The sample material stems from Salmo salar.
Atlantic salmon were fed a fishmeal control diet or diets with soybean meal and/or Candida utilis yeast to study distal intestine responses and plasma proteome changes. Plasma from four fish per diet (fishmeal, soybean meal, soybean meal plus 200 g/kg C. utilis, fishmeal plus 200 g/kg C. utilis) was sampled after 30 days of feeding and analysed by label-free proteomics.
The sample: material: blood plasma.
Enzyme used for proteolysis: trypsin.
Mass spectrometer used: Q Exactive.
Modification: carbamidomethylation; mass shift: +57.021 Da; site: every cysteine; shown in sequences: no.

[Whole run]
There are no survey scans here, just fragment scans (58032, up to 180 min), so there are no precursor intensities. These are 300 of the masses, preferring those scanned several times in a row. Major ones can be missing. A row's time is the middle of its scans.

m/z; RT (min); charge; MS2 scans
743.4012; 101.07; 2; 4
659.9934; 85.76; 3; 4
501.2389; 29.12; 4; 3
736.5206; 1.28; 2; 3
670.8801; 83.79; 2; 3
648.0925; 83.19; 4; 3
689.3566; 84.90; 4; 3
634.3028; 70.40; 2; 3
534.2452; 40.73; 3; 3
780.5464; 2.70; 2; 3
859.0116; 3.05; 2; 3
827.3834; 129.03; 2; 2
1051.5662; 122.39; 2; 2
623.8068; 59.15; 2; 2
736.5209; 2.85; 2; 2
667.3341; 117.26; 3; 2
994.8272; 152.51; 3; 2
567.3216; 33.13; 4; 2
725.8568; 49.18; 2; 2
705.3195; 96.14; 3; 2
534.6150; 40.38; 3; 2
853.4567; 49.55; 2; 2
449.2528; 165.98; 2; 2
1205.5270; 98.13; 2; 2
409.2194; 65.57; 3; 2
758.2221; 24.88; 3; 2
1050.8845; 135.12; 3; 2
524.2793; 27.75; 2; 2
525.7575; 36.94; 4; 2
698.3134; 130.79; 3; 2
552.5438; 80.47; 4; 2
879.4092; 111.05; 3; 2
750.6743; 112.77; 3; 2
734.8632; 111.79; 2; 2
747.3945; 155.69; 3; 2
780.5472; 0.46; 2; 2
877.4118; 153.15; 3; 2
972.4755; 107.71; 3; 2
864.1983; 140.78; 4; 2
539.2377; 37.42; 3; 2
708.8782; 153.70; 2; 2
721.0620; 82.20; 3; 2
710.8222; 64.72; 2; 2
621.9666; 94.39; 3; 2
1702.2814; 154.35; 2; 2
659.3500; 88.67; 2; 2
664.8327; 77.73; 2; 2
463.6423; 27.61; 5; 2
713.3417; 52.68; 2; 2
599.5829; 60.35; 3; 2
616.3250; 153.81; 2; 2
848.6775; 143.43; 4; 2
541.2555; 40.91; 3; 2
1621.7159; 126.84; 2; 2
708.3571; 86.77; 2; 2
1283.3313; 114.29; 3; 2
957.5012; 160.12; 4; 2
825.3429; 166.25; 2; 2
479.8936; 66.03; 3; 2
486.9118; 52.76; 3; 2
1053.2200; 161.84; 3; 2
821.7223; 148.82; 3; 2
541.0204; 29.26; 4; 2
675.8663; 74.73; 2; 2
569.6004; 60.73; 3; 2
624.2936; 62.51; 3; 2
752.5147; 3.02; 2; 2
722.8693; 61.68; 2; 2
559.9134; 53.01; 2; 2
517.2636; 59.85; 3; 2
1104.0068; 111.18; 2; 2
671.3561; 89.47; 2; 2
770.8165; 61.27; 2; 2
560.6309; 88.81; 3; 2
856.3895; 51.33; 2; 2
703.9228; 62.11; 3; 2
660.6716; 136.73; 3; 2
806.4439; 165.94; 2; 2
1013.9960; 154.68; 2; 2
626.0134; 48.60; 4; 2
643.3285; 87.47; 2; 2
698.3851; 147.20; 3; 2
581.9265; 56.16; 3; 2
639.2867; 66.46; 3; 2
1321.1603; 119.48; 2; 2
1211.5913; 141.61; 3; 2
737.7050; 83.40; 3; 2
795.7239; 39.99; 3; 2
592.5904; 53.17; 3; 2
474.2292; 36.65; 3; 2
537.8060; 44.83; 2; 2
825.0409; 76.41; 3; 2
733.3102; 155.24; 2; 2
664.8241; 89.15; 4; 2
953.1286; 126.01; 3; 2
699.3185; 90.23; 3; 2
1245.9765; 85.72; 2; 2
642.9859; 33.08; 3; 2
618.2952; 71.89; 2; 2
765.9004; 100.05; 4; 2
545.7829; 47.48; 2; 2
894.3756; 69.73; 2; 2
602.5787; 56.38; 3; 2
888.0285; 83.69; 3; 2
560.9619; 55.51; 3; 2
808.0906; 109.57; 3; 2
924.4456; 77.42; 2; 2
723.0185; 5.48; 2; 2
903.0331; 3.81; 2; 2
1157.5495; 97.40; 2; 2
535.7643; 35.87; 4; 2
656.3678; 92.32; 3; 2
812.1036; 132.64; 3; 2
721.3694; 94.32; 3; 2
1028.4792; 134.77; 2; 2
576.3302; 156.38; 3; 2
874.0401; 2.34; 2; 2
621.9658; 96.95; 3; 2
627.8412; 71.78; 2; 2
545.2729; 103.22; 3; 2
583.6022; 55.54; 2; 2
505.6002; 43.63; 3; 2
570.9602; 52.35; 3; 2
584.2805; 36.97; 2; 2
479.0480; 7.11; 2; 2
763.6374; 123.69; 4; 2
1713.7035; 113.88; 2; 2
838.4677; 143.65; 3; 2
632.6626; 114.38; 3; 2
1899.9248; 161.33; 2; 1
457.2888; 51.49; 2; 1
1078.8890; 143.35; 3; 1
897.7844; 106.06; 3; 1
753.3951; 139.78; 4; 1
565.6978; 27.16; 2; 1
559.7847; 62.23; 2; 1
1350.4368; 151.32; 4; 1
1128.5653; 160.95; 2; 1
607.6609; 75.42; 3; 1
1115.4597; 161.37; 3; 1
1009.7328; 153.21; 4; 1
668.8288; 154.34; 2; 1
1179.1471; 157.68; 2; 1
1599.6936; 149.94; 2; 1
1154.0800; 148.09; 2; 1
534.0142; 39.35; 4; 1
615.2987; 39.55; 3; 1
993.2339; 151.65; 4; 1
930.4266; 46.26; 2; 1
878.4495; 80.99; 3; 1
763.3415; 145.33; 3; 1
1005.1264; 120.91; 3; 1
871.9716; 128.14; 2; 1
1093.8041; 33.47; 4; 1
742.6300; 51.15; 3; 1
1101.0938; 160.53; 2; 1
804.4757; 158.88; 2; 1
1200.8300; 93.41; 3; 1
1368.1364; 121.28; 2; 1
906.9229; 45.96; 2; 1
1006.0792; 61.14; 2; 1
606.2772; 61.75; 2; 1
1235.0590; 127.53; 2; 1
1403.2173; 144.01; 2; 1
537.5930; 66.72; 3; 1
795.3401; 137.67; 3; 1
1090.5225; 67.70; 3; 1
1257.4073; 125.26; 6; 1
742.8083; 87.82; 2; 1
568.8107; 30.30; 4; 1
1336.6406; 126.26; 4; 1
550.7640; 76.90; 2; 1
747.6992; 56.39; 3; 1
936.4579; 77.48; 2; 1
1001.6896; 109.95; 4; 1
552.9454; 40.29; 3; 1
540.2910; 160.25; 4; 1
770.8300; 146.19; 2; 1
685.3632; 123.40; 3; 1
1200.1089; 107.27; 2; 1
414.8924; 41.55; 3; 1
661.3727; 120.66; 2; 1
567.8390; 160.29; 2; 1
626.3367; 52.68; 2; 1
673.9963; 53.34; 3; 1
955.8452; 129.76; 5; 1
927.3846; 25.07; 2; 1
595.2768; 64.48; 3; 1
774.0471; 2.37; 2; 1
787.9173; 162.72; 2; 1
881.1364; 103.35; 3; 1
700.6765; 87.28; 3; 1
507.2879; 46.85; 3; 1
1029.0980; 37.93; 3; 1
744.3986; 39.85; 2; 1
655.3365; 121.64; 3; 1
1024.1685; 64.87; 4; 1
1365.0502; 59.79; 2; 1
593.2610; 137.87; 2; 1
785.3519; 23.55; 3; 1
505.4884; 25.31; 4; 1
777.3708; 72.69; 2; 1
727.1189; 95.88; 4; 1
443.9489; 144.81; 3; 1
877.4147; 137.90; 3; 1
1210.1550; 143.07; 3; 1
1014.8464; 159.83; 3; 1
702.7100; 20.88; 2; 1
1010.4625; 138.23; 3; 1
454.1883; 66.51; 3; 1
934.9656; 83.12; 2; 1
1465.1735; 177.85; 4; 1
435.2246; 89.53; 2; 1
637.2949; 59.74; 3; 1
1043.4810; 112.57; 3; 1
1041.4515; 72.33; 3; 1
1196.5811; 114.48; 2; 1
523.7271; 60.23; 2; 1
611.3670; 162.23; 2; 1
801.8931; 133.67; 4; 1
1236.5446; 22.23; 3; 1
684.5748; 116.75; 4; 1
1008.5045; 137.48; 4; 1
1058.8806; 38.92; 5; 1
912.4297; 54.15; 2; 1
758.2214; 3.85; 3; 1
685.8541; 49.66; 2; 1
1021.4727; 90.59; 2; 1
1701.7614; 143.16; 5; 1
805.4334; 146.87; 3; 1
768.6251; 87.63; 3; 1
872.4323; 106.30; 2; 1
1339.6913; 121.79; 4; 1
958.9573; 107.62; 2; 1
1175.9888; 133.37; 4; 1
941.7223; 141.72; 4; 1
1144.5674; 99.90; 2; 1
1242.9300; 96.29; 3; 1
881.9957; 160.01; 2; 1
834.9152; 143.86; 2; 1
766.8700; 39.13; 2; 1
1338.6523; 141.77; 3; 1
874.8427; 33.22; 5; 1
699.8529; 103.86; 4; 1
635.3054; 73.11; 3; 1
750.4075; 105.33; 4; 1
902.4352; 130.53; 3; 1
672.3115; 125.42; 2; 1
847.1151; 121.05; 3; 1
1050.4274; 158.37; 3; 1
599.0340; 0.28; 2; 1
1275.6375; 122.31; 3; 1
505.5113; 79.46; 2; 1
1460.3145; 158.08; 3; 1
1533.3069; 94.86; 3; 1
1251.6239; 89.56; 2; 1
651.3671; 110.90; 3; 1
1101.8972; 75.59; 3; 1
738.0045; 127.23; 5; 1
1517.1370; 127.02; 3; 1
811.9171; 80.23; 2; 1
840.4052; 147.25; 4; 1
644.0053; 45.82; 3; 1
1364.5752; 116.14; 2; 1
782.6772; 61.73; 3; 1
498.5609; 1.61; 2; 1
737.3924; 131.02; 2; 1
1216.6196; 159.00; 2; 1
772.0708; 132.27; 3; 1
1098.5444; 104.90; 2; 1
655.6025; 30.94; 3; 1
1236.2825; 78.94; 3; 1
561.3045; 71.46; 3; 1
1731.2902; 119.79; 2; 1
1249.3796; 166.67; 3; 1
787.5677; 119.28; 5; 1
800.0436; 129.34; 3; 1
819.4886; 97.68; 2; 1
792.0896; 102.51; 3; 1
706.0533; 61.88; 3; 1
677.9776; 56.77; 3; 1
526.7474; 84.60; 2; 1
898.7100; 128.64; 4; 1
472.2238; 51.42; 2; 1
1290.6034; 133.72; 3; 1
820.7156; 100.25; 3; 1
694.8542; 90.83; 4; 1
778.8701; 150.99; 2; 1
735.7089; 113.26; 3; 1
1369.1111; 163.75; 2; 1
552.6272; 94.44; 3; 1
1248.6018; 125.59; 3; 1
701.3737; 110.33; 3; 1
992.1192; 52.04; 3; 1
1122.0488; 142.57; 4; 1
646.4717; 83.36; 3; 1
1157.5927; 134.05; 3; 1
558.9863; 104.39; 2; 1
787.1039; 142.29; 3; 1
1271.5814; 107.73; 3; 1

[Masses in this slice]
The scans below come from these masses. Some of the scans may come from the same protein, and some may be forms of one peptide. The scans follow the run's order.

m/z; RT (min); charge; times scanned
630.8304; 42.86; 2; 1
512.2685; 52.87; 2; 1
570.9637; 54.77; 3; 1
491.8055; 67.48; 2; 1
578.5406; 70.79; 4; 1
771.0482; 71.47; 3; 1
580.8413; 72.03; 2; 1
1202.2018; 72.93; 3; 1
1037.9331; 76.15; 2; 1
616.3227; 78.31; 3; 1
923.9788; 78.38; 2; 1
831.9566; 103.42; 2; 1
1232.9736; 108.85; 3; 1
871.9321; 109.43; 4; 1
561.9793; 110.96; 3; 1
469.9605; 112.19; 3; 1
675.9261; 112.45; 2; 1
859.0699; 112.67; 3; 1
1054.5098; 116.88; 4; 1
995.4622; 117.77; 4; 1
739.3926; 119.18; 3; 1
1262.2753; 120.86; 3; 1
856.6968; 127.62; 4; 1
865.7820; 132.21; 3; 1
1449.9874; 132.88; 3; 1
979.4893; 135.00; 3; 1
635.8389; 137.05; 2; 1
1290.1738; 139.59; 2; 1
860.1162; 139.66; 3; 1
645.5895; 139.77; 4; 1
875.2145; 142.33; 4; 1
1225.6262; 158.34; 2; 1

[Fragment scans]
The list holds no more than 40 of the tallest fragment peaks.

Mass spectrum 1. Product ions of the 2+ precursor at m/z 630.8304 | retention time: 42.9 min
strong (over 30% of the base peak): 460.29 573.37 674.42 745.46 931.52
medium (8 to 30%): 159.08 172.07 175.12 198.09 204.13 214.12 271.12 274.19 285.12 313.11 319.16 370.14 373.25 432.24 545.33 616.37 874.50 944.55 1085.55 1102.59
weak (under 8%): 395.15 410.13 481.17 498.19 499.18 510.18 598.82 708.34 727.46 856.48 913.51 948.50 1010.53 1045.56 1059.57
Peptide: ASGNGEATLSVVR [firm]
Protein: a variant or close relative of Complement C3 (LOC106595495, A0A1S3QRL5)
Fragment assignments: 745.46 y7 | 674.42 y6 | 931.52 y9 | 460.29 y4 | 573.37 y5 | 874.50 y8 | 175.12 y1 | 1102.59 y11 | 313.11 b4-NH3 | 159.08 b2 | 198.09 b3-H2O | 373.25 y3 | 1085.55 y11-NH3 | 274.19 y2 | 370.14 b5-NH3 | 172.07 internal GN | 499.18 b6-NH3 | 1045.56 y10 | 498.19 b6-H2O | 913.51 y9-H2O | 856.48 y8-H2O

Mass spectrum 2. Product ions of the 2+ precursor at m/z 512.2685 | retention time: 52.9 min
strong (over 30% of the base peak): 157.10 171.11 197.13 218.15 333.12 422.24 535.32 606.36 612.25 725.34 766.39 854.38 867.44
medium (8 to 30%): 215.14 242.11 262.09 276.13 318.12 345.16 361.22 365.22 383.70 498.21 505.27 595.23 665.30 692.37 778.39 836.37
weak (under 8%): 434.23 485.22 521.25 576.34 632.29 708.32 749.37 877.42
Peptide: GVTCAIGFAK [firm]
Protein: a variant or close relative of Complement C3 (LOC106595495, A0A1S3QRL5)
Fragment assignments: 606.36 y6 | 422.24 y4 | 535.32 y5 | 766.39 y7 | 867.44 y8 | 157.10 b2 | 218.15 y2 | 333.12 internal TCA | 262.09 internal TC | 365.22 y3 | 345.16 internal CAI | 383.70 y7++ | 276.13 internal GFA | 749.37 y7-NH3 | 877.42 b9
Probably co-isolated: GLELNYCR (2+), giving 171.11 b2 | 498.21 y3 | 612.25 y4 | 725.34 y5 | 854.38 y6

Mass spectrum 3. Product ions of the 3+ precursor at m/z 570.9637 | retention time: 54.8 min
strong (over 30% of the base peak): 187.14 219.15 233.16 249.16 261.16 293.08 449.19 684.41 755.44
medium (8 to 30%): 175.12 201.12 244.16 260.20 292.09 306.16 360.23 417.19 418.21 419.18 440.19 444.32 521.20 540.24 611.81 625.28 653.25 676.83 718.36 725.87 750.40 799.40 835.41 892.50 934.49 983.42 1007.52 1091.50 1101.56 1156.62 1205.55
Peptide: IFVESQDHAGGPLNVK [firm]
Protein: Complement C3 (LOC106595495, A0A1S3QRL5)
Fragment assignments: 233.16 a2 | 684.41 y7 | 261.16 b2 | 755.44 y8 | 611.81 y12++ | 725.87 y14++ | 360.23 b3 | 1007.52 y10 | 892.50 y9 | 799.40 y15++

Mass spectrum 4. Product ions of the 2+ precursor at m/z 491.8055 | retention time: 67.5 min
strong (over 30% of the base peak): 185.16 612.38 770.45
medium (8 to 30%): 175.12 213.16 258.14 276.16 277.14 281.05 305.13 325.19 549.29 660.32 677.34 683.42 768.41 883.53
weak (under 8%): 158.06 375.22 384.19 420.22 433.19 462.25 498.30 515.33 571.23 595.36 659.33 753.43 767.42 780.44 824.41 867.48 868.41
Peptide: VLSAPNLLR [firm]
Protein: Complement C3 (LOC106595495, A0A1S3QRL5)
Fragment assignments: 770.45 y7 | 185.16 a2 | 612.38 y5 | 213.16 b2 | 175.12 y1 | 683.42 y6 | 883.53 y8 | 325.19 internal PNL | 595.36 y5-NH3 | 515.33 y4 | 498.30 y4-NH3

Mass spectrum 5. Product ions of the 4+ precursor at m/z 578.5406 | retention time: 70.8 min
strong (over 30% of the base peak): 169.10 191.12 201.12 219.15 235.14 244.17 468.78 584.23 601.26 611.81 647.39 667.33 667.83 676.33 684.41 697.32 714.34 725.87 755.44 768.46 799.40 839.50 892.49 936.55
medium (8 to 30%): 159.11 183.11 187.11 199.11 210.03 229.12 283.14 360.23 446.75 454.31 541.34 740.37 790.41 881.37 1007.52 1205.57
Compared with scan 3, this peptide measures about 600.26 Da heavier. Recurring here: that scan's y7, y8, y9, y10, y12++, y14++ and y15++.
Peptide: VGSNENIFVESQDHAGGPLNVK [good]
Protein: Complement C3 (LOC106595495, A0A1S3QRL5)
Fragment assignments: 684.41 y7 | 892.49 y9 | 611.81 y12++ | 755.44 y8 | 676.33 y13++ | 601.26 b6 | 725.87 y14++ | 714.34 b7 | 584.23 b6-NH3 | 201.12 internal VE-CO | 799.40 y15++ | 697.32 b7-NH3 | 667.83 y13-NH3++ | 667.33 y13-H2O++ | 283.14 internal AGGP | 360.23 y3 | 1007.52 y10 | 229.12 internal VE | 790.41 y15-H2O++ | 446.75 y9++

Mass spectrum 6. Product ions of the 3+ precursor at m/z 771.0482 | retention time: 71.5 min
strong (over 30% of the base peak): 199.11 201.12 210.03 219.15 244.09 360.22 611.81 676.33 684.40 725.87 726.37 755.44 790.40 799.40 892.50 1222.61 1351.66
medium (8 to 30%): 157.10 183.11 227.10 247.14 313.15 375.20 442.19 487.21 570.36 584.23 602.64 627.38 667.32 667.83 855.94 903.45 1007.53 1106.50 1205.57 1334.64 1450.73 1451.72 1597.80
The same neutral mass as scan 5, in a different charge state. Recurring here: that scan's y7, y8, y9, y10, y12++, y13++, y14++ and y15++.
Peptide: VGSNENIFVESQDHAGGPLNVK [firm]
Protein: Complement C3 (LOC106595495, A0A1S3QRL5)
Fragment assignments: 790.40 y15-H2O++ | 799.40 y15++ | 684.40 y7 | 755.44 y8 | 892.50 y9 | 726.37 y14++ isotope | 1351.66 y13 | 244.09 internal NE | 725.87 y14++ | 611.81 y12++ | 219.15 internal FV-CO | 1222.61 y12 | 676.33 y13++ | 360.22 y3 | 1007.53 y10 | 157.10 b2 | 1451.72 y14 isotope | 584.23 b6-NH3 | 1450.73 y14 | 375.20 internal NIF | 667.83 y13-NH3++ | 1334.64 y13-NH3 | 570.36 y5 | 1597.80 y15 | 247.14 internal FV | 487.21 b5 | 627.38 y6 | 667.32 y13-H2O++ | 855.94 y16++

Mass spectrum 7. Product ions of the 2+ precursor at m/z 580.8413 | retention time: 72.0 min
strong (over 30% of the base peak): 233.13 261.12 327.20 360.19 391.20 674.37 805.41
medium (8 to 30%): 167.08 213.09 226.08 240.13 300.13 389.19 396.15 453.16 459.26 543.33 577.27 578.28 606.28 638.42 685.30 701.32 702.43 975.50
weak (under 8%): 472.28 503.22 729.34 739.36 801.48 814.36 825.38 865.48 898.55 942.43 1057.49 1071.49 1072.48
Peptide: VVPYVVIPM[Oxidation]K [good]
Protein: a variant or close relative of Complement C3 (LOC106595495, A0A1S3QRL5)
Fragment assignments: 391.20 y3 | 327.20 y3-CH4SO | 702.43 y6 | 459.26 b4 | 638.42 y6-CH4SO | 801.48 y7-CH4SO | 865.48 y7

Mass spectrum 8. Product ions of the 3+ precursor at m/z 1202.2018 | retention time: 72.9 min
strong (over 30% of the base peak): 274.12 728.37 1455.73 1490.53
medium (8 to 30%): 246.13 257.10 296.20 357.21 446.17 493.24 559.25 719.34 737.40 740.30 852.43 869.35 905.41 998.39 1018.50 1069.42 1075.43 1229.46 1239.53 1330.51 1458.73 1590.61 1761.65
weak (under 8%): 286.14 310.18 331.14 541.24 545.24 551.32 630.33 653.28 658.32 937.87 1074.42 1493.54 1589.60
Peptide: FYHPQREGGTLSRLSLGDVCTCAEESCSMQK isolated at M+1 [tentative]; or FYHPQ[Deamidated]REGGTLSRLSLGDVCTCAEESCSMQK [tentative]
Protein: a variant or close relative of Complement C3 (LOC106595495, A0A1S3QRL5)
Fragment assignments, assuming the first: 1490.53 y12 | 1330.51 y11 | 740.30 y6 | 869.35 y7 | 1229.46 y10 | 1069.42 y9 | 998.39 y8 | 1761.65 y15 | 493.24 y4 | 1590.61 y13 isotope | 1589.60 y13 | 653.28 y5 | 286.14 internal LGD | 937.87 y16++

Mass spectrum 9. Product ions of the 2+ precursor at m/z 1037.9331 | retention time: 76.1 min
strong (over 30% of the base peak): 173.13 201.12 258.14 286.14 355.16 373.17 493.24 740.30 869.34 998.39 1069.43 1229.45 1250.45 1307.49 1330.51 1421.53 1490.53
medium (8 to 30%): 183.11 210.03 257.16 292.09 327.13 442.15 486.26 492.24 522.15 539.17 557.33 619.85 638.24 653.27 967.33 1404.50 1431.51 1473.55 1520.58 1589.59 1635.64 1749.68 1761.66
Peptide: LSLGDVCTCAEESCSMQK [firm]
Protein: a variant or close relative of Complement C3 (LOC106595495, A0A1S3QRL5)
Fragment assignments: 1490.53 y12 | 1330.51 y11 | 740.30 y6 | 1069.43 y9 | 998.39 y8 | 286.14 internal LGD | 869.34 y7 | 1229.45 y10 | 201.12 b2 | 493.24 y4 | 258.14 y2-NH3 | 373.17 internal SLGD | 173.13 a2 | 1589.59 y13 | 653.27 y5 | 1761.66 y15 | 486.26 b5 | 257.16 y2-H2O | 183.11 b2-H2O

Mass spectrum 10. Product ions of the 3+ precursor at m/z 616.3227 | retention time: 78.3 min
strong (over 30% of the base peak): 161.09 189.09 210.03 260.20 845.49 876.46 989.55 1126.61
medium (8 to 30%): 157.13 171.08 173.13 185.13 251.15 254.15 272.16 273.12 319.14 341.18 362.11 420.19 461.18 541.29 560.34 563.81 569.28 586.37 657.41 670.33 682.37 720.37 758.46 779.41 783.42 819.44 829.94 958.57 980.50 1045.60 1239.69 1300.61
Peptide: TSTGNFLHIGVCSNVLK [firm]
Protein: a variant or close relative of Complement C3 (LOC106595495, A0A1S3QRL5)
Fragment assignments: 876.46 y8 | 161.09 a2 | 989.55 y9 | 1126.61 y10 | 189.09 b2 | 260.20 y2 | 720.37 y6 | 563.81 y10++ | 829.94 y15++ | 251.15 internal LH | 171.08 b2-H2O | 273.12 internal TGN | 272.16 y5-NH3++ | 319.14 internal GNF | 779.41 y14++ | 461.18 internal VCSN | 560.34 y5 | 819.44 y7 | 1239.69 y11 | 362.11 internal CSN | 420.19 internal TGNF

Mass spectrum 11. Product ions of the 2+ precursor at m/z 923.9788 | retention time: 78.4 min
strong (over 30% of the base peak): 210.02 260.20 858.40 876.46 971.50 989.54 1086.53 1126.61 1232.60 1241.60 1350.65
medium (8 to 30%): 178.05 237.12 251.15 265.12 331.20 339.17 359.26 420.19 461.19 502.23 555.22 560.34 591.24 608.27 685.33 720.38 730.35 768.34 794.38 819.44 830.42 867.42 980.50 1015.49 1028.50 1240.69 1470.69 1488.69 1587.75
Same neutral mass as scan 10, at another charge and at about the same time. Shared peaks include scan 10's y2, y5, y6, y7, y8, y9 and y10.
Peptide: TSTGNFLHIGVCSNVLK [firm]
Protein: a variant or close relative of Complement C3 (LOC106595495, A0A1S3QRL5)
Fragment assignments: 876.46 y8 | 1126.61 y10 | 989.54 y9 | 858.40 b8 | 260.20 y2 | 971.50 b9 | 830.42 a8 | 1028.50 b10 | 1488.69 b14 | 251.15 internal LH | 420.19 internal TGNF | 591.24 b6-NH3 | 1587.75 b15 | 794.38 b15++ | 359.26 y3 | 1470.69 b14-H2O | 720.38 y6 | 819.44 y7 | 608.27 b6 | 560.34 y5

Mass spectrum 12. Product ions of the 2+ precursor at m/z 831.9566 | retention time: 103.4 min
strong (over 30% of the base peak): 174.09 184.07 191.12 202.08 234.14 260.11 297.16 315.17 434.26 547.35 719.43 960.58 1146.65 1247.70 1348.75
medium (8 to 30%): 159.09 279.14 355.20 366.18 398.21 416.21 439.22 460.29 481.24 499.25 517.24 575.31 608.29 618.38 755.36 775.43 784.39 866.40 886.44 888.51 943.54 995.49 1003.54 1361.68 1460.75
Peptide: NSITTWQITAISLSK [firm]
Protein: a variant or close relative of Complement C3 (LOC106595495, A0A1S3QRL5)
Fragment assignments: 434.26 y4 | 202.08 b2 | 297.16 b3-H2O | 719.43 y7 | 234.14 y2 | 960.58 y9 | 1348.75 y12 | 1146.65 y10 | 174.09 a2 | 547.35 y5 | 1247.70 y11 | 184.07 b2-H2O | 943.54 y9-NH3 | 159.09 imm(W) | 618.38 y6 | 398.21 b4-H2O | 499.25 b5-H2O | 517.24 internal TTWQ

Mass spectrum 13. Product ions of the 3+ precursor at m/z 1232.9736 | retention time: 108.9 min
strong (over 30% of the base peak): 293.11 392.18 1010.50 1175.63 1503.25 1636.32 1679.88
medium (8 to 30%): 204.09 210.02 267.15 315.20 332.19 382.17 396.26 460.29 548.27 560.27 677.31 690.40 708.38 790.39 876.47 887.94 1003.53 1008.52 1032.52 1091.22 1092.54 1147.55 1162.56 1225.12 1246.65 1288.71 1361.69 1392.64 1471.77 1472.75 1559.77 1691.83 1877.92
Peptide: EYVVPSFEVSLTPTKSFFYIDDKDLTVDITAR isolated at M+1 [tentative]
Protein: a variant or close relative of Complement C3 (LOC106595495, A0A1S3QRL5), if the peptide is right
Fragment assignments: 392.18 b3 | 293.11 b2 | 1503.25 b26-NH3++ | 382.17 internal SFF | 1361.69 y12 | 560.27 internal PSFEV | 1246.65 y11 | 460.29 y4

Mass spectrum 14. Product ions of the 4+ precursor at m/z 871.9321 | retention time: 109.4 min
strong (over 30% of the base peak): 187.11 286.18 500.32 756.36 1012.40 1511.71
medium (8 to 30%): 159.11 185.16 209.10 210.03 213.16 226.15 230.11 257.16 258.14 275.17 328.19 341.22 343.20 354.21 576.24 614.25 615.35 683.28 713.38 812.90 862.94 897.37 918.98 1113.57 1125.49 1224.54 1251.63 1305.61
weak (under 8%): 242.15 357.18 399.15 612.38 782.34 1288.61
Peptide: SVVLDQANN[Deamidated]FQAMTQLVIPEGDHFVDDPKQK [speculative]; or SVVLDQAN[Deamidated]NFQAMTQLVIPEGDHFVDDPKQK [speculative]; or SVVLDQANNFQ[Deamidated]AMTQLVIPEGDHFVDDPKQK [speculative]
Protein: Complement C3 (LOC106595495, A0A1S3QRL5), if the peptide is right
Fragment assignments, assuming the first: 500.32 y4 | 756.36 y13++ | 187.11 b2 | 286.18 b3 | 1511.71 y13 | 159.11 a2 | 230.11 internal TQ | 812.90 y14++ | 258.14 y2-NH3 | 615.35 y5 | 213.16 internal VL | 185.16 internal VL-CO | 275.17 y2 | 1113.57 y9 | 343.20 internal TQL | 354.21 internal PKQ | 226.15 internal PK | 713.38 b7 | 328.19 internal VLD | 257.16 y2-H2O | 341.22 internal QLV | 918.98 y16++ | 242.15 y4-NH3++ | 1288.61 b12 | 399.15 internal PEGD | 357.18 y6-NH3++

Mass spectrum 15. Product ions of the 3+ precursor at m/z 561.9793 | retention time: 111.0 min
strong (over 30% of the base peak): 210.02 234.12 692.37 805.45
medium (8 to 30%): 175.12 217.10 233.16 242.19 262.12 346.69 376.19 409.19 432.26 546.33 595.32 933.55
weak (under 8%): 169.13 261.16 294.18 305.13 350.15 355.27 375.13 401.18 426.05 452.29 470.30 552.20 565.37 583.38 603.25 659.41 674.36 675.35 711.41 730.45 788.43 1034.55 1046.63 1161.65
Peptide: NFFLDLKLPYSAVR isolated at M+1 [good]
Protein: Complement C3 isoform X1 (LOC106564830, A0A1S3L7F1)
Fragment assignments: 692.37 y6 | 234.12 a2 | 805.45 y7 | 376.19 internal FLD | 933.55 y8 | 432.26 y4 | 595.32 y5 | 233.16 internal FL-CO | 175.12 y1 | 346.69 y6++ | 262.12 b2 | 409.19 b3 | 242.19 internal LK | 1161.65 y10 | 261.16 internal FL | 1046.63 y9 | 675.35 y6-NH3 | 355.27 internal LKL | 711.41 y12++ | 674.36 y6-H2O | 788.43 y7-NH3

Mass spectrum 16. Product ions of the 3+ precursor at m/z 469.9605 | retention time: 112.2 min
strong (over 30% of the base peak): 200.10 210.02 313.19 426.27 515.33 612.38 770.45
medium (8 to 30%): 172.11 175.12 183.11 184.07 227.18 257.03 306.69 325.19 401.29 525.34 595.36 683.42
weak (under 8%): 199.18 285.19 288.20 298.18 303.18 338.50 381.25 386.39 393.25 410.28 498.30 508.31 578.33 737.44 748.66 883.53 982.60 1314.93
Relative to scan 4, the neutral mass is about 425.26 Da heavier. Recurring here: scan 4's y1, y4, y5, y6, y7 and y8.
Peptide: GAALLVLSAPNLLR [firm]
Protein: Complement C3 (LOC106595495, A0A1S3QRL5)
Fragment assignments: 313.19 b4 | 612.38 y5 | 426.27 b5 | 200.10 b3 | 515.33 y4 | 770.45 y7 | 175.12 y1 | 172.11 a3 | 306.69 y5++ | 525.34 b6 | 325.19 internal PNL | 683.42 y6 | 401.29 y3 | 595.36 y5-NH3 | 227.18 internal LL | 199.18 internal LL-CO | 498.30 y4-NH3 | 883.53 y8 | 288.20 y2 | 285.19 a4 | 298.18 y5-NH3++ | 982.60 y9

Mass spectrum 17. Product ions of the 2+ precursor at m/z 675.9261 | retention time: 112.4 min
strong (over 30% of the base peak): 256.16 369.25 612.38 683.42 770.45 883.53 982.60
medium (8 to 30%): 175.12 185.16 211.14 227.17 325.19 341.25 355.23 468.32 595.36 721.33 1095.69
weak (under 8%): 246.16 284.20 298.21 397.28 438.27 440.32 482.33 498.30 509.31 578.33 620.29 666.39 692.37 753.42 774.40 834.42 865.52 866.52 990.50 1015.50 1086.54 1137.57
Relative to scan 16, this peptide measures about 57.02 Da lighter. Recurring here: that scan's y1, y5, y6, y7, y8 and y9. Moved by the same mass: that scan's b4 to 256.16 (b3 here), b5 to 369.25 (b4 here), b6 to 468.32 (b5 here).
Peptide: AALLVLSAPNLLR [firm]
Protein: Complement C3 (LOC106595495, A0A1S3QRL5)
Fragment assignments: 883.53 y8 | 770.45 y7 | 256.16 b3 | 982.60 y9 | 612.38 y5 | 369.25 b4 | 683.42 y6 | 175.12 y1 | 341.25 a4 | 1095.69 y10 | 468.32 b5 | 325.19 internal PNL | 595.36 y5-NH3 | 227.17 internal LL | 298.21 internal ALL | 397.28 internal ALLV | 440.32 a5 | 438.27 internal PNLL | 865.52 y8-H2O | 498.30 y4-NH3 | 753.42 y7-NH3 | 666.39 y6-NH3

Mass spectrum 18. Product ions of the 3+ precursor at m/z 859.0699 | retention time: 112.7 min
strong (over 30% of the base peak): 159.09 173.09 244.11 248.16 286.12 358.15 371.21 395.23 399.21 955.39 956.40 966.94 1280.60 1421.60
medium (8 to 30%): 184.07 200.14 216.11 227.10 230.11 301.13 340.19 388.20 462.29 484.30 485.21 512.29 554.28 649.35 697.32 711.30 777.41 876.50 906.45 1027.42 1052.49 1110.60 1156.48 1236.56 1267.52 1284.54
Peptide: YALPEERDSDCESFDLSVTLTK [tentative]
Protein: a variant or close relative of Complement C3 (LOC106595495, A0A1S3QRL5), if the peptide is right
Fragment assignments: 248.16 y2 | 955.39 b16-H2O++ | 1110.60 y10 | 462.29 y4 | 512.29 y9++ | 876.50 y8

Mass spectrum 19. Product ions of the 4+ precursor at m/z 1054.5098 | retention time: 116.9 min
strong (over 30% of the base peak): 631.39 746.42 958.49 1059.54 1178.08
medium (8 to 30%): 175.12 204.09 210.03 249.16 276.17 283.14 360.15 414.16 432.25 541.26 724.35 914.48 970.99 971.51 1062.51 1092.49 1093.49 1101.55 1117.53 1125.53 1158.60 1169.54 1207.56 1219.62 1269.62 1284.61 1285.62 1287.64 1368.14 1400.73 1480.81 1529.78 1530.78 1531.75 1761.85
Peptide: YFKPGMP[Oxidation]FDVSVYITNPDNSPASGVEIDVTPDN[Deamidated]AKGVTR [speculative]; or YFKPGMPFDVSVYITNP[Oxidation]DNSPASGVEIDVTPDN[Deamidated]AKGVTR [speculative]; or YFKPGMPFDVSVYITNPDNSP[Oxidation]ASGVEIDVTPDN[Deamidated]AKGVTR [speculative]; or YFKPGM[Oxidation]PFDVSVYITNPDNSPASGVEIDVTPDN[Deamidated]AKGVTR [speculative]
Protein: a variant or close relative of Complement C3 (LOC106595495, A0A1S3QRL5), if the peptide is right
Fragment assignments, assuming the first: 631.39 y6 | 958.49 y9 | 746.42 y7 | 1059.54 y10 | 414.16 internal PDNS | 432.25 y4 | 1158.60 y11 | 724.35 b6 | 175.12 y1 | 283.14 a2 | 1761.85 b15 | 276.17 y2

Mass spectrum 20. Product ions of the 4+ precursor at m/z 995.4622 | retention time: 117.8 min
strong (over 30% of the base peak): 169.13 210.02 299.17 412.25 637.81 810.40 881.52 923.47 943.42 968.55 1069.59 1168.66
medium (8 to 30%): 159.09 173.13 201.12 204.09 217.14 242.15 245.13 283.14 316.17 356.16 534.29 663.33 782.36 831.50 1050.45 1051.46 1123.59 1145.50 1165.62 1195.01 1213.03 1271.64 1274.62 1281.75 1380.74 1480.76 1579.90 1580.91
Peptide: IWDTIEKHDTGCTAGGGADNMGVFYDAGLLFETNTAK isolated at M+3 [tentative]
Protein: a variant or close relative of Complement C3 (LOC106595495, A0A1S3QRL5), if the peptide is right
Fragment assignments: 810.40 y7 | 923.47 y8 | 1050.45 b20++ | 159.09 imm(W) | 663.33 y6 | 201.12 y2-NH3 | 534.29 y5

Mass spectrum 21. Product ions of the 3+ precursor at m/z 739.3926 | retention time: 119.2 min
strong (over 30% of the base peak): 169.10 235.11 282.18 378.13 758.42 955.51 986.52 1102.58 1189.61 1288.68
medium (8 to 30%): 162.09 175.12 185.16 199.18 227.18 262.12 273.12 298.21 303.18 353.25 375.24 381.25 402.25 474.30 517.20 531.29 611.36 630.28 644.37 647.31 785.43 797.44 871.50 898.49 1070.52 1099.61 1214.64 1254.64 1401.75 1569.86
Peptide: SGQFNLPAIVSFGTWHVVTR [firm]
Protein: a variant or close relative of Complement C3 (LOC106595495, A0A1S3QRL5)
Fragment assignments: 1189.61 y10 | 169.10 internal PA | 282.18 internal LPA | 955.51 y8 | 1288.68 y11 | 235.11 internal SF | 1102.58 y9 | 273.12 b3 | 262.12 internal FN | 611.36 y5 | 785.43 y14++ | 375.24 y3 | 175.12 y1 | 474.30 y4 | 797.44 y6 | 898.49 y7 | 381.25 internal PAIV | 1569.86 y14 | 517.20 b5-NH3 | 1401.75 y12 | 647.31 b6 | 630.28 b6-NH3

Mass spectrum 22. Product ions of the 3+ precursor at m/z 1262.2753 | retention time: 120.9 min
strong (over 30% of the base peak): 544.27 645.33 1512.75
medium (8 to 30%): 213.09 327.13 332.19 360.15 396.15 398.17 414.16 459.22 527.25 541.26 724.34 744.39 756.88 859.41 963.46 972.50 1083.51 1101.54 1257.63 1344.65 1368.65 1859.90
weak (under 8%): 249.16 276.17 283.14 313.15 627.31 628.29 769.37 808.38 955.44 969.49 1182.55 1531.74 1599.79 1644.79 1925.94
Peptide: YFKPGMPFDVSVYITNPDNSPASGVEIDVTPDNAK [firm]
Protein: a variant or close relative of Complement C3 (LOC106595495, A0A1S3QRL5)
Fragment assignments: 544.27 y5 | 645.33 y6 | 1512.75 y15 | 859.41 y8 | 1101.54 y10 | 327.13 internal NPD | 360.15 internal PFD | 414.16 internal PDNS | 744.39 y7 | 724.34 b6 | 332.19 y3 | 1257.63 y12 | 1859.90 b16 | 972.50 y9 | 1344.65 y13 | 1368.65 b12 | 459.22 internal PFDV | 213.09 internal PD | 398.17 internal PDNA | 527.25 y5-NH3 | 963.46 y19++ | 1083.51 b9 | 541.26 internal PASGVE | 756.88 y15++ | 1182.55 b10 | 1925.94 y19 | 628.29 y6-NH3 | 627.31 y6-H2O | 1599.79 y16 | 283.14 a2 | 276.17 internal FK | 313.15 internal TNP | 1531.74 b13 | 1644.79 b14

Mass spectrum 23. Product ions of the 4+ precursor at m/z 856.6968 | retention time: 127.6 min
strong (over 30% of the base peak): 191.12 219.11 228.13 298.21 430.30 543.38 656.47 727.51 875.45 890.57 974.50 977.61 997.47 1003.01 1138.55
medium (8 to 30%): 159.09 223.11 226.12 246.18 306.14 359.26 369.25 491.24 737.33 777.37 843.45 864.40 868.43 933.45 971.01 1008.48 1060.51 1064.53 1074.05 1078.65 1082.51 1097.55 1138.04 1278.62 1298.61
Peptide: FASPQLDHWPVPAGHQYTLEATSYALLALVK [firm]
Protein: a variant or close relative of Complement C3 (LOC106595495, A0A1S3QRL5)
Fragment assignments: 727.51 y7 | 191.12 a2 | 219.11 b2 | 656.47 y6 | 890.57 y8 | 543.38 y5 | 430.30 y4 | 1138.55 b20++ isotope | 977.61 y9 | 298.21 internal ALL | 1278.62 b11 | 359.26 y3 | 777.37 internal PQLDHW | 246.18 y2 | 1082.51 b9 | 843.45 y23+++ | 1064.53 b19-H2O++ | 159.09 imm(W) | 306.14 b3 | 1138.04 b20++ | 491.24 internal PAGHQ | 1078.65 y10 | 226.12 internal PQ | 369.25 internal ALLA

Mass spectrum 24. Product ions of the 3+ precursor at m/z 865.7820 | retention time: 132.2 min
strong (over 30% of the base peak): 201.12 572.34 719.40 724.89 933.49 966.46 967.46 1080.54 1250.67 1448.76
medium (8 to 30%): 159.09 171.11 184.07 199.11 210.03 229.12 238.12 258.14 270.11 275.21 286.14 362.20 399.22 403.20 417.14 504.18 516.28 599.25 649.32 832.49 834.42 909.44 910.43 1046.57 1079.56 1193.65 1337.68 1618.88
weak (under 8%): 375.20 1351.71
Peptide: DATM[Oxidation]SILDIGLPTGFIVDTDDLKK isolated at M+1 [good]
Protein: a variant or close relative of Complement C3 (LOC106595495, A0A1S3QRL5)
Fragment assignments: 1448.76 y13 | 719.40 y6 | 933.49 y8 | 724.89 y13++ | 1250.67 y11 | 834.42 y7 | 399.22 internal LDIG | 270.11 b3-H2O | 1046.57 y9 | 516.28 internal PTGFI | 286.14 internal DIG | 403.20 internal PTGF | 1193.65 y10 | 504.18 b5-H2O | 417.14 b4-H2O | 1618.88 y15 | 275.21 y2 | 1351.71 y12

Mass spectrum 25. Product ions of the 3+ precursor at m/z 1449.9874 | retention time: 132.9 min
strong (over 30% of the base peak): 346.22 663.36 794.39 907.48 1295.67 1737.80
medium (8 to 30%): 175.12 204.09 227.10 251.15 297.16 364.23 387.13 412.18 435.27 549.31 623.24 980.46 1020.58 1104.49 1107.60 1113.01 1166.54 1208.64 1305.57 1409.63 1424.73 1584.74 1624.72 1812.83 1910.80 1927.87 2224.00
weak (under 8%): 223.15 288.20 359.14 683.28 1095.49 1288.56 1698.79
Peptide: HLIPDSWMWQDTNLPECPAQDNNCESTSLIMNNFLR isolated at M+1 [firm]
Protein: a variant or close relative of Complement C3 (LOC106595495, A0A1S3QRL5)
Fragment assignments: 794.39 y6 | 907.48 y7 | 346.22 b3-H2O | 1737.80 b14 | 1295.67 y11 | 1107.60 y9 | 387.13 internal PEC | 251.15 b2 | 364.23 b3 | 175.12 y1 | 1166.54 b9 | 1424.73 y12 | 1584.74 y13 | 980.46 b8 | 227.10 internal PE | 1305.57 y22++ | 549.31 y4 | 1812.83 y15 | 435.27 y3 | 1624.72 b13 | 1208.64 y10 | 1927.87 y16 | 2224.00 y19 | 412.18 internal PAQD | 297.16 internal PAQ | 1409.63 b11 | 1698.79 y14 | 683.28 internal PECPAQ | 223.15 a2 | 288.20 y2

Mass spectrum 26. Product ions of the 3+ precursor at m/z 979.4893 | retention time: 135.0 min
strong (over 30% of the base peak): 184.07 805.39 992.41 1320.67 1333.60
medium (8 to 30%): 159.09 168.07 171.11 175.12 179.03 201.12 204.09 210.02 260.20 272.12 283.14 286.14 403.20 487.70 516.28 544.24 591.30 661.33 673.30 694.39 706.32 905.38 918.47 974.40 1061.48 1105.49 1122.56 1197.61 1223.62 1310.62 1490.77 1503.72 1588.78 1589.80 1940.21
Peptide: NSERDATMSILDIGLPTGFIVDTDDLK [firm]
Protein: a variant or close relative of Complement C3 (LOC106595495, A0A1S3QRL5)
Fragment assignments: 1320.67 y12 | 1333.60 b12 | 992.41 b9 | 805.39 y7 | 184.07 b2-H2O | 974.40 b9-H2O | 201.12 internal SI | 1122.56 y10 | 591.30 y5 | 403.20 y7++ | 905.38 b8 | 260.20 y2 | 706.32 y6 | 487.70 b9-H2O++ | 1105.49 b10 | 544.24 b10-H2O++ | 1503.72 b14 | 918.47 y8 | 171.11 internal IG | 516.28 internal PTGFI | 1490.77 y14 | 286.14 internal DIG | 673.30 b6 | 1223.62 y11

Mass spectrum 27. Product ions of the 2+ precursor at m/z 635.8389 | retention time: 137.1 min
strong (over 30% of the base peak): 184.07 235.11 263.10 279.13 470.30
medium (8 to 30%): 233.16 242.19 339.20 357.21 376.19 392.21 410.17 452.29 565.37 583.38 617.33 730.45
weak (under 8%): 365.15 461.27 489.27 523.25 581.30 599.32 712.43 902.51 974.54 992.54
Peptide: DFFIDLKLPY [firm]
Protein: a variant or close relative of Complement C3 (LOC106595495, A0A1S3QRL5)
Fragment assignments: 235.11 a2 | 279.13 y2 | 263.10 b2 | 470.30 internal IDLK | 376.19 internal FID | 410.17 b3 | 242.19 internal LK | 357.21 internal DLK | 392.21 y3 | 992.54 b8 | 523.25 b4 | 489.27 internal FIDL | 974.54 b8-H2O

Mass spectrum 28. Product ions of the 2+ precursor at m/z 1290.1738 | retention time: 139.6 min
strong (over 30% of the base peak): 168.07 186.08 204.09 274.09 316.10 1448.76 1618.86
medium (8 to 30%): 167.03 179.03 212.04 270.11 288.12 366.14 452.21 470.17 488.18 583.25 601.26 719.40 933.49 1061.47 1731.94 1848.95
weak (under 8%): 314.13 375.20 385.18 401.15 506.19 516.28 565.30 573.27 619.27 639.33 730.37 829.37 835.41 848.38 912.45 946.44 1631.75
Peptide: DATMSILDIGLPTGFIVDTDDLKK isolated at M+1 [good]
Protein: a variant or close relative of Complement C3 (LOC106595495, A0A1S3QRL5)
Fragment assignments: 1448.76 y13 | 1618.86 y15 | 488.18 b5-H2O | 719.40 y6 | 288.12 b3 | 601.26 b6-H2O | 270.11 b3-H2O | 1731.94 y16 | 933.49 y8 | 829.37 b8-H2O | 516.28 internal PTGFI | 506.19 b5 | 401.15 b4-H2O | 619.27 b6

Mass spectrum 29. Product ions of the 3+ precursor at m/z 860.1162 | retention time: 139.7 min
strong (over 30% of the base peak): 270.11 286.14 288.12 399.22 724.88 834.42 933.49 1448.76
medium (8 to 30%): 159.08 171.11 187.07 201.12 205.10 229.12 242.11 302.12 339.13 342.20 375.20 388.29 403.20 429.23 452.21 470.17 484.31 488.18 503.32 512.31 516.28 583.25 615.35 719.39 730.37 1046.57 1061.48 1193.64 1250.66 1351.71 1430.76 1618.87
Peptide: DATMSILDIGLPTGFIVDTDDLKK [firm]
Protein: a variant or close relative of Complement C3 (LOC106595495, A0A1S3QRL5)
Fragment assignments: 1448.76 y13 | 270.11 b3-H2O | 288.12 b3 | 724.88 y13++ | 933.49 y8 | 286.14 internal DIG | 399.22 internal LDIG | 834.42 y7 | 719.39 y6 | 187.07 b2 | 1046.57 y9 | 201.12 internal SI | 1250.66 y11 | 159.08 a2 | 229.12 internal LD | 488.18 b5-H2O | 403.20 internal PTGF | 516.28 internal PTGFI | 1618.87 y15 | 1351.71 y12 | 171.11 internal IG | 342.20 internal ILD | 1430.76 y13-H2O | 1193.64 y10 | 429.23 internal SILD | 615.35 internal PTGFIV | 388.29 y3 | 503.32 y4

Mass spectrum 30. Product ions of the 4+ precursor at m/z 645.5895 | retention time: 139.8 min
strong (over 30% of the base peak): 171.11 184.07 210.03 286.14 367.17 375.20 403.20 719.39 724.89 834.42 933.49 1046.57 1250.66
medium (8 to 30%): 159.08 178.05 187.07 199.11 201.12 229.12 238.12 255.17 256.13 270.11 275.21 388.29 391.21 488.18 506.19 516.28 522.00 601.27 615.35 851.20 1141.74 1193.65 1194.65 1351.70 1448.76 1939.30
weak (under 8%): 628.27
Peptide: DATMSILDIGLPTGFIVDTDDLKK isolated at M+1 [firm]
Protein: a variant or close relative of Complement C3 (LOC106595495, A0A1S3QRL5)
Fragment assignments: 724.89 y13++ | 933.49 y8 | 834.42 y7 | 403.20 internal PTGF | 719.39 y6 | 1046.57 y9 | 1250.66 y11 | 171.11 internal IG | 286.14 internal DIG | 516.28 internal PTGFI | 1448.76 y13 | 201.12 internal SI | 229.12 internal LD | 270.11 b3-H2O | 159.08 a2 | 187.07 b2 | 1351.70 y12 | 199.11 internal PT | 275.21 y2 | 238.12 internal PTG-H2O | 488.18 b5-H2O | 388.29 y3 | 256.13 internal PTG | 1194.65 y10 isotope | 601.27 b6-H2O | 1193.65 y10 | 506.19 b5 | 615.35 internal PTGFIV

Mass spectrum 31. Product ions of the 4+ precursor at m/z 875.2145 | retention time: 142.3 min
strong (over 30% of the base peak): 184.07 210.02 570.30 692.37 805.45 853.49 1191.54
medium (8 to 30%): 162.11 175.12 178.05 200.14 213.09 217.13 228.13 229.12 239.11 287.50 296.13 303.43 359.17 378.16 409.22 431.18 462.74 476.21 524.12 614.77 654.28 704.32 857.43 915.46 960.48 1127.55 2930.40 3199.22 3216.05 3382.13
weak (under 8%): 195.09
Peptide: THGICVADPFEMIVLKDFFIDLKLPYSAVR isolated at M+3 [tentative]
Protein: a variant or close relative of Complement C3 (LOC106595495, A0A1S3QRL5), if the peptide is right
Fragment assignments: 692.37 y6 | 805.45 y7 | 239.11 b2 | 175.12 y1 | 296.13 b3 | 409.22 b4 | 476.21 b9++

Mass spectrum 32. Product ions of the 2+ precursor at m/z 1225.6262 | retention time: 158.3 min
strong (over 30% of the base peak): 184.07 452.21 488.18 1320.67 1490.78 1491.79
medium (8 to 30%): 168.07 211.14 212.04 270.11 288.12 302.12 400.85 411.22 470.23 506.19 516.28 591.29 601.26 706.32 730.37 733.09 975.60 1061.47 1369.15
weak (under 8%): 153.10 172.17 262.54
Compared with scan 29, this peptide measures about 128.09 Da lighter. The peaks in common include scan 29's b3. Shifted by that mass: that scan's y6 to 591.29 (y5 here), y7 to 706.32 (y6 here), y13 to 1320.67 (y12 here), y15 to 1490.78 (y14 here).
Peptide: DATMSILDIGLPTGFIVDTDDLK [good]
Protein: a variant or close relative of Complement C3 (LOC106595495, A0A1S3QRL5)
Fragment assignments: 1320.67 y12 | 488.18 b5-H2O | 1491.79 y14 isotope | 1490.78 y14 | 706.32 y6 | 591.29 y5 | 288.12 b3 | 516.28 internal PTGFI | 601.26 b6-H2O | 506.19 b5 | 270.11 b3-H2O | 211.14 internal LP

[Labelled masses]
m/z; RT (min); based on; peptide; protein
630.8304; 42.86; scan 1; ASGNGEATLSVVR; a variant or close relative of Complement C3 (A0A1S3QRL5)
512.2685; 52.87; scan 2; GVTCAIGFAK; a variant or close relative of Complement C3 (A0A1S3QRL5)
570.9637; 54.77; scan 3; IFVESQDHAGGPLNVK; Complement C3 (A0A1S3QRL5)
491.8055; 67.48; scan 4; VLSAPNLLR; Complement C3 (A0A1S3QRL5)
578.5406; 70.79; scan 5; VGSNENIFVESQDHAGGPLNVK; Complement C3 (A0A1S3QRL5)
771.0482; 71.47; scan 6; VGSNENIFVESQDHAGGPLNVK; Complement C3 (A0A1S3QRL5)
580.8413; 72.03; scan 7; VVPYVVIPM[Oxidation]K; a variant or close relative of Complement C3 (A0A1S3QRL5)
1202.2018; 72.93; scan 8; FYHPQREGGTLSRLSLGDVCTCAEESCSMQK isolated at M+1 (uncertain); a variant or close relative of Complement C3 (A0A1S3QRL5)
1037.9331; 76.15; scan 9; LSLGDVCTCAEESCSMQK; a variant or close relative of Complement C3 (A0A1S3QRL5)
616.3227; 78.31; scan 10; TSTGNFLHIGVCSNVLK; a variant or close relative of Complement C3 (A0A1S3QRL5)
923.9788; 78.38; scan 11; TSTGNFLHIGVCSNVLK; a variant or close relative of Complement C3 (A0A1S3QRL5)
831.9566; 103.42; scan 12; NSITTWQITAISLSK; a variant or close relative of Complement C3 (A0A1S3QRL5)
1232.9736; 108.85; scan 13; EYVVPSFEVSLTPTKSFFYIDDKDLTVDITAR isolated at M+1 (uncertain); a variant or close relative of Complement C3 (A0A1S3QRL5), if the peptide is right
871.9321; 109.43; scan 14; SVVLDQANN[Deamidated]FQAMTQLVIPEGDHFVDDPKQK (only a guess); Complement C3 (A0A1S3QRL5), if the peptide is right
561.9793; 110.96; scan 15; NFFLDLKLPYSAVR isolated at M+1; Complement C3 isoform X1 (A0A1S3L7F1)
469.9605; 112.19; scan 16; GAALLVLSAPNLLR; Complement C3 (A0A1S3QRL5)
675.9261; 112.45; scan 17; AALLVLSAPNLLR; Complement C3 (A0A1S3QRL5)
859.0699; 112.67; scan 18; YALPEERDSDCESFDLSVTLTK (uncertain); a variant or close relative of Complement C3 (A0A1S3QRL5), if the peptide is right
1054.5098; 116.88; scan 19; YFKPGMP[Oxidation]FDVSVYITNPDNSPASGVEIDVTPDN[Deamidated]AKGVTR (only a guess); a variant or close relative of Complement C3 (A0A1S3QRL5), if the peptide is right
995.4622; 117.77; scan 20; IWDTIEKHDTGCTAGGGADNMGVFYDAGLLFETNTAK isolated at M+3 (uncertain); a variant or close relative of Complement C3 (A0A1S3QRL5), if the peptide is right
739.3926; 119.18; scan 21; SGQFNLPAIVSFGTWHVVTR; a variant or close relative of Complement C3 (A0A1S3QRL5)
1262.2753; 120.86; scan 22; YFKPGMPFDVSVYITNPDNSPASGVEIDVTPDNAK; a variant or close relative of Complement C3 (A0A1S3QRL5)
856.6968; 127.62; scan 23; FASPQLDHWPVPAGHQYTLEATSYALLALVK; a variant or close relative of Complement C3 (A0A1S3QRL5)
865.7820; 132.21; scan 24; DATM[Oxidation]SILDIGLPTGFIVDTDDLKK isolated at M+1; a variant or close relative of Complement C3 (A0A1S3QRL5)
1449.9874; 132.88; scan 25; HLIPDSWMWQDTNLPECPAQDNNCESTSLIMNNFLR isolated at M+1; a variant or close relative of Complement C3 (A0A1S3QRL5)
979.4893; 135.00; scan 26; NSERDATMSILDIGLPTGFIVDTDDLK; a variant or close relative of Complement C3 (A0A1S3QRL5)
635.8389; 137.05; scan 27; DFFIDLKLPY; a variant or close relative of Complement C3 (A0A1S3QRL5)
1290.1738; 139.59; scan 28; DATMSILDIGLPTGFIVDTDDLKK isolated at M+1; a variant or close relative of Complement C3 (A0A1S3QRL5)
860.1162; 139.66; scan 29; DATMSILDIGLPTGFIVDTDDLKK; a variant or close relative of Complement C3 (A0A1S3QRL5)
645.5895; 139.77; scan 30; DATMSILDIGLPTGFIVDTDDLKK isolated at M+1; a variant or close relative of Complement C3 (A0A1S3QRL5)
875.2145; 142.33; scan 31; THGICVADPFEMIVLKDFFIDLKLPYSAVR isolated at M+3 (uncertain); a variant or close relative of Complement C3 (A0A1S3QRL5), if the peptide is right
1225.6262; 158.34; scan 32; DATMSILDIGLPTGFIVDTDDLK; a variant or close relative of Complement C3 (A0A1S3QRL5)

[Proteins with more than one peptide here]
- Scans 1, 2, 3, 4, 5, 6, 7, 8, 9, 10, 11, 12, 16, 17, 21, 22, 23, 24, 25, 26, 27, 28, 29, 30 and 32: 20 peptides of Complement C3 (LOC106595495, A0A1S3QRL5) or of its close relatives. Scans 13, 14, 18, 19, 20 and 31 may belong here too.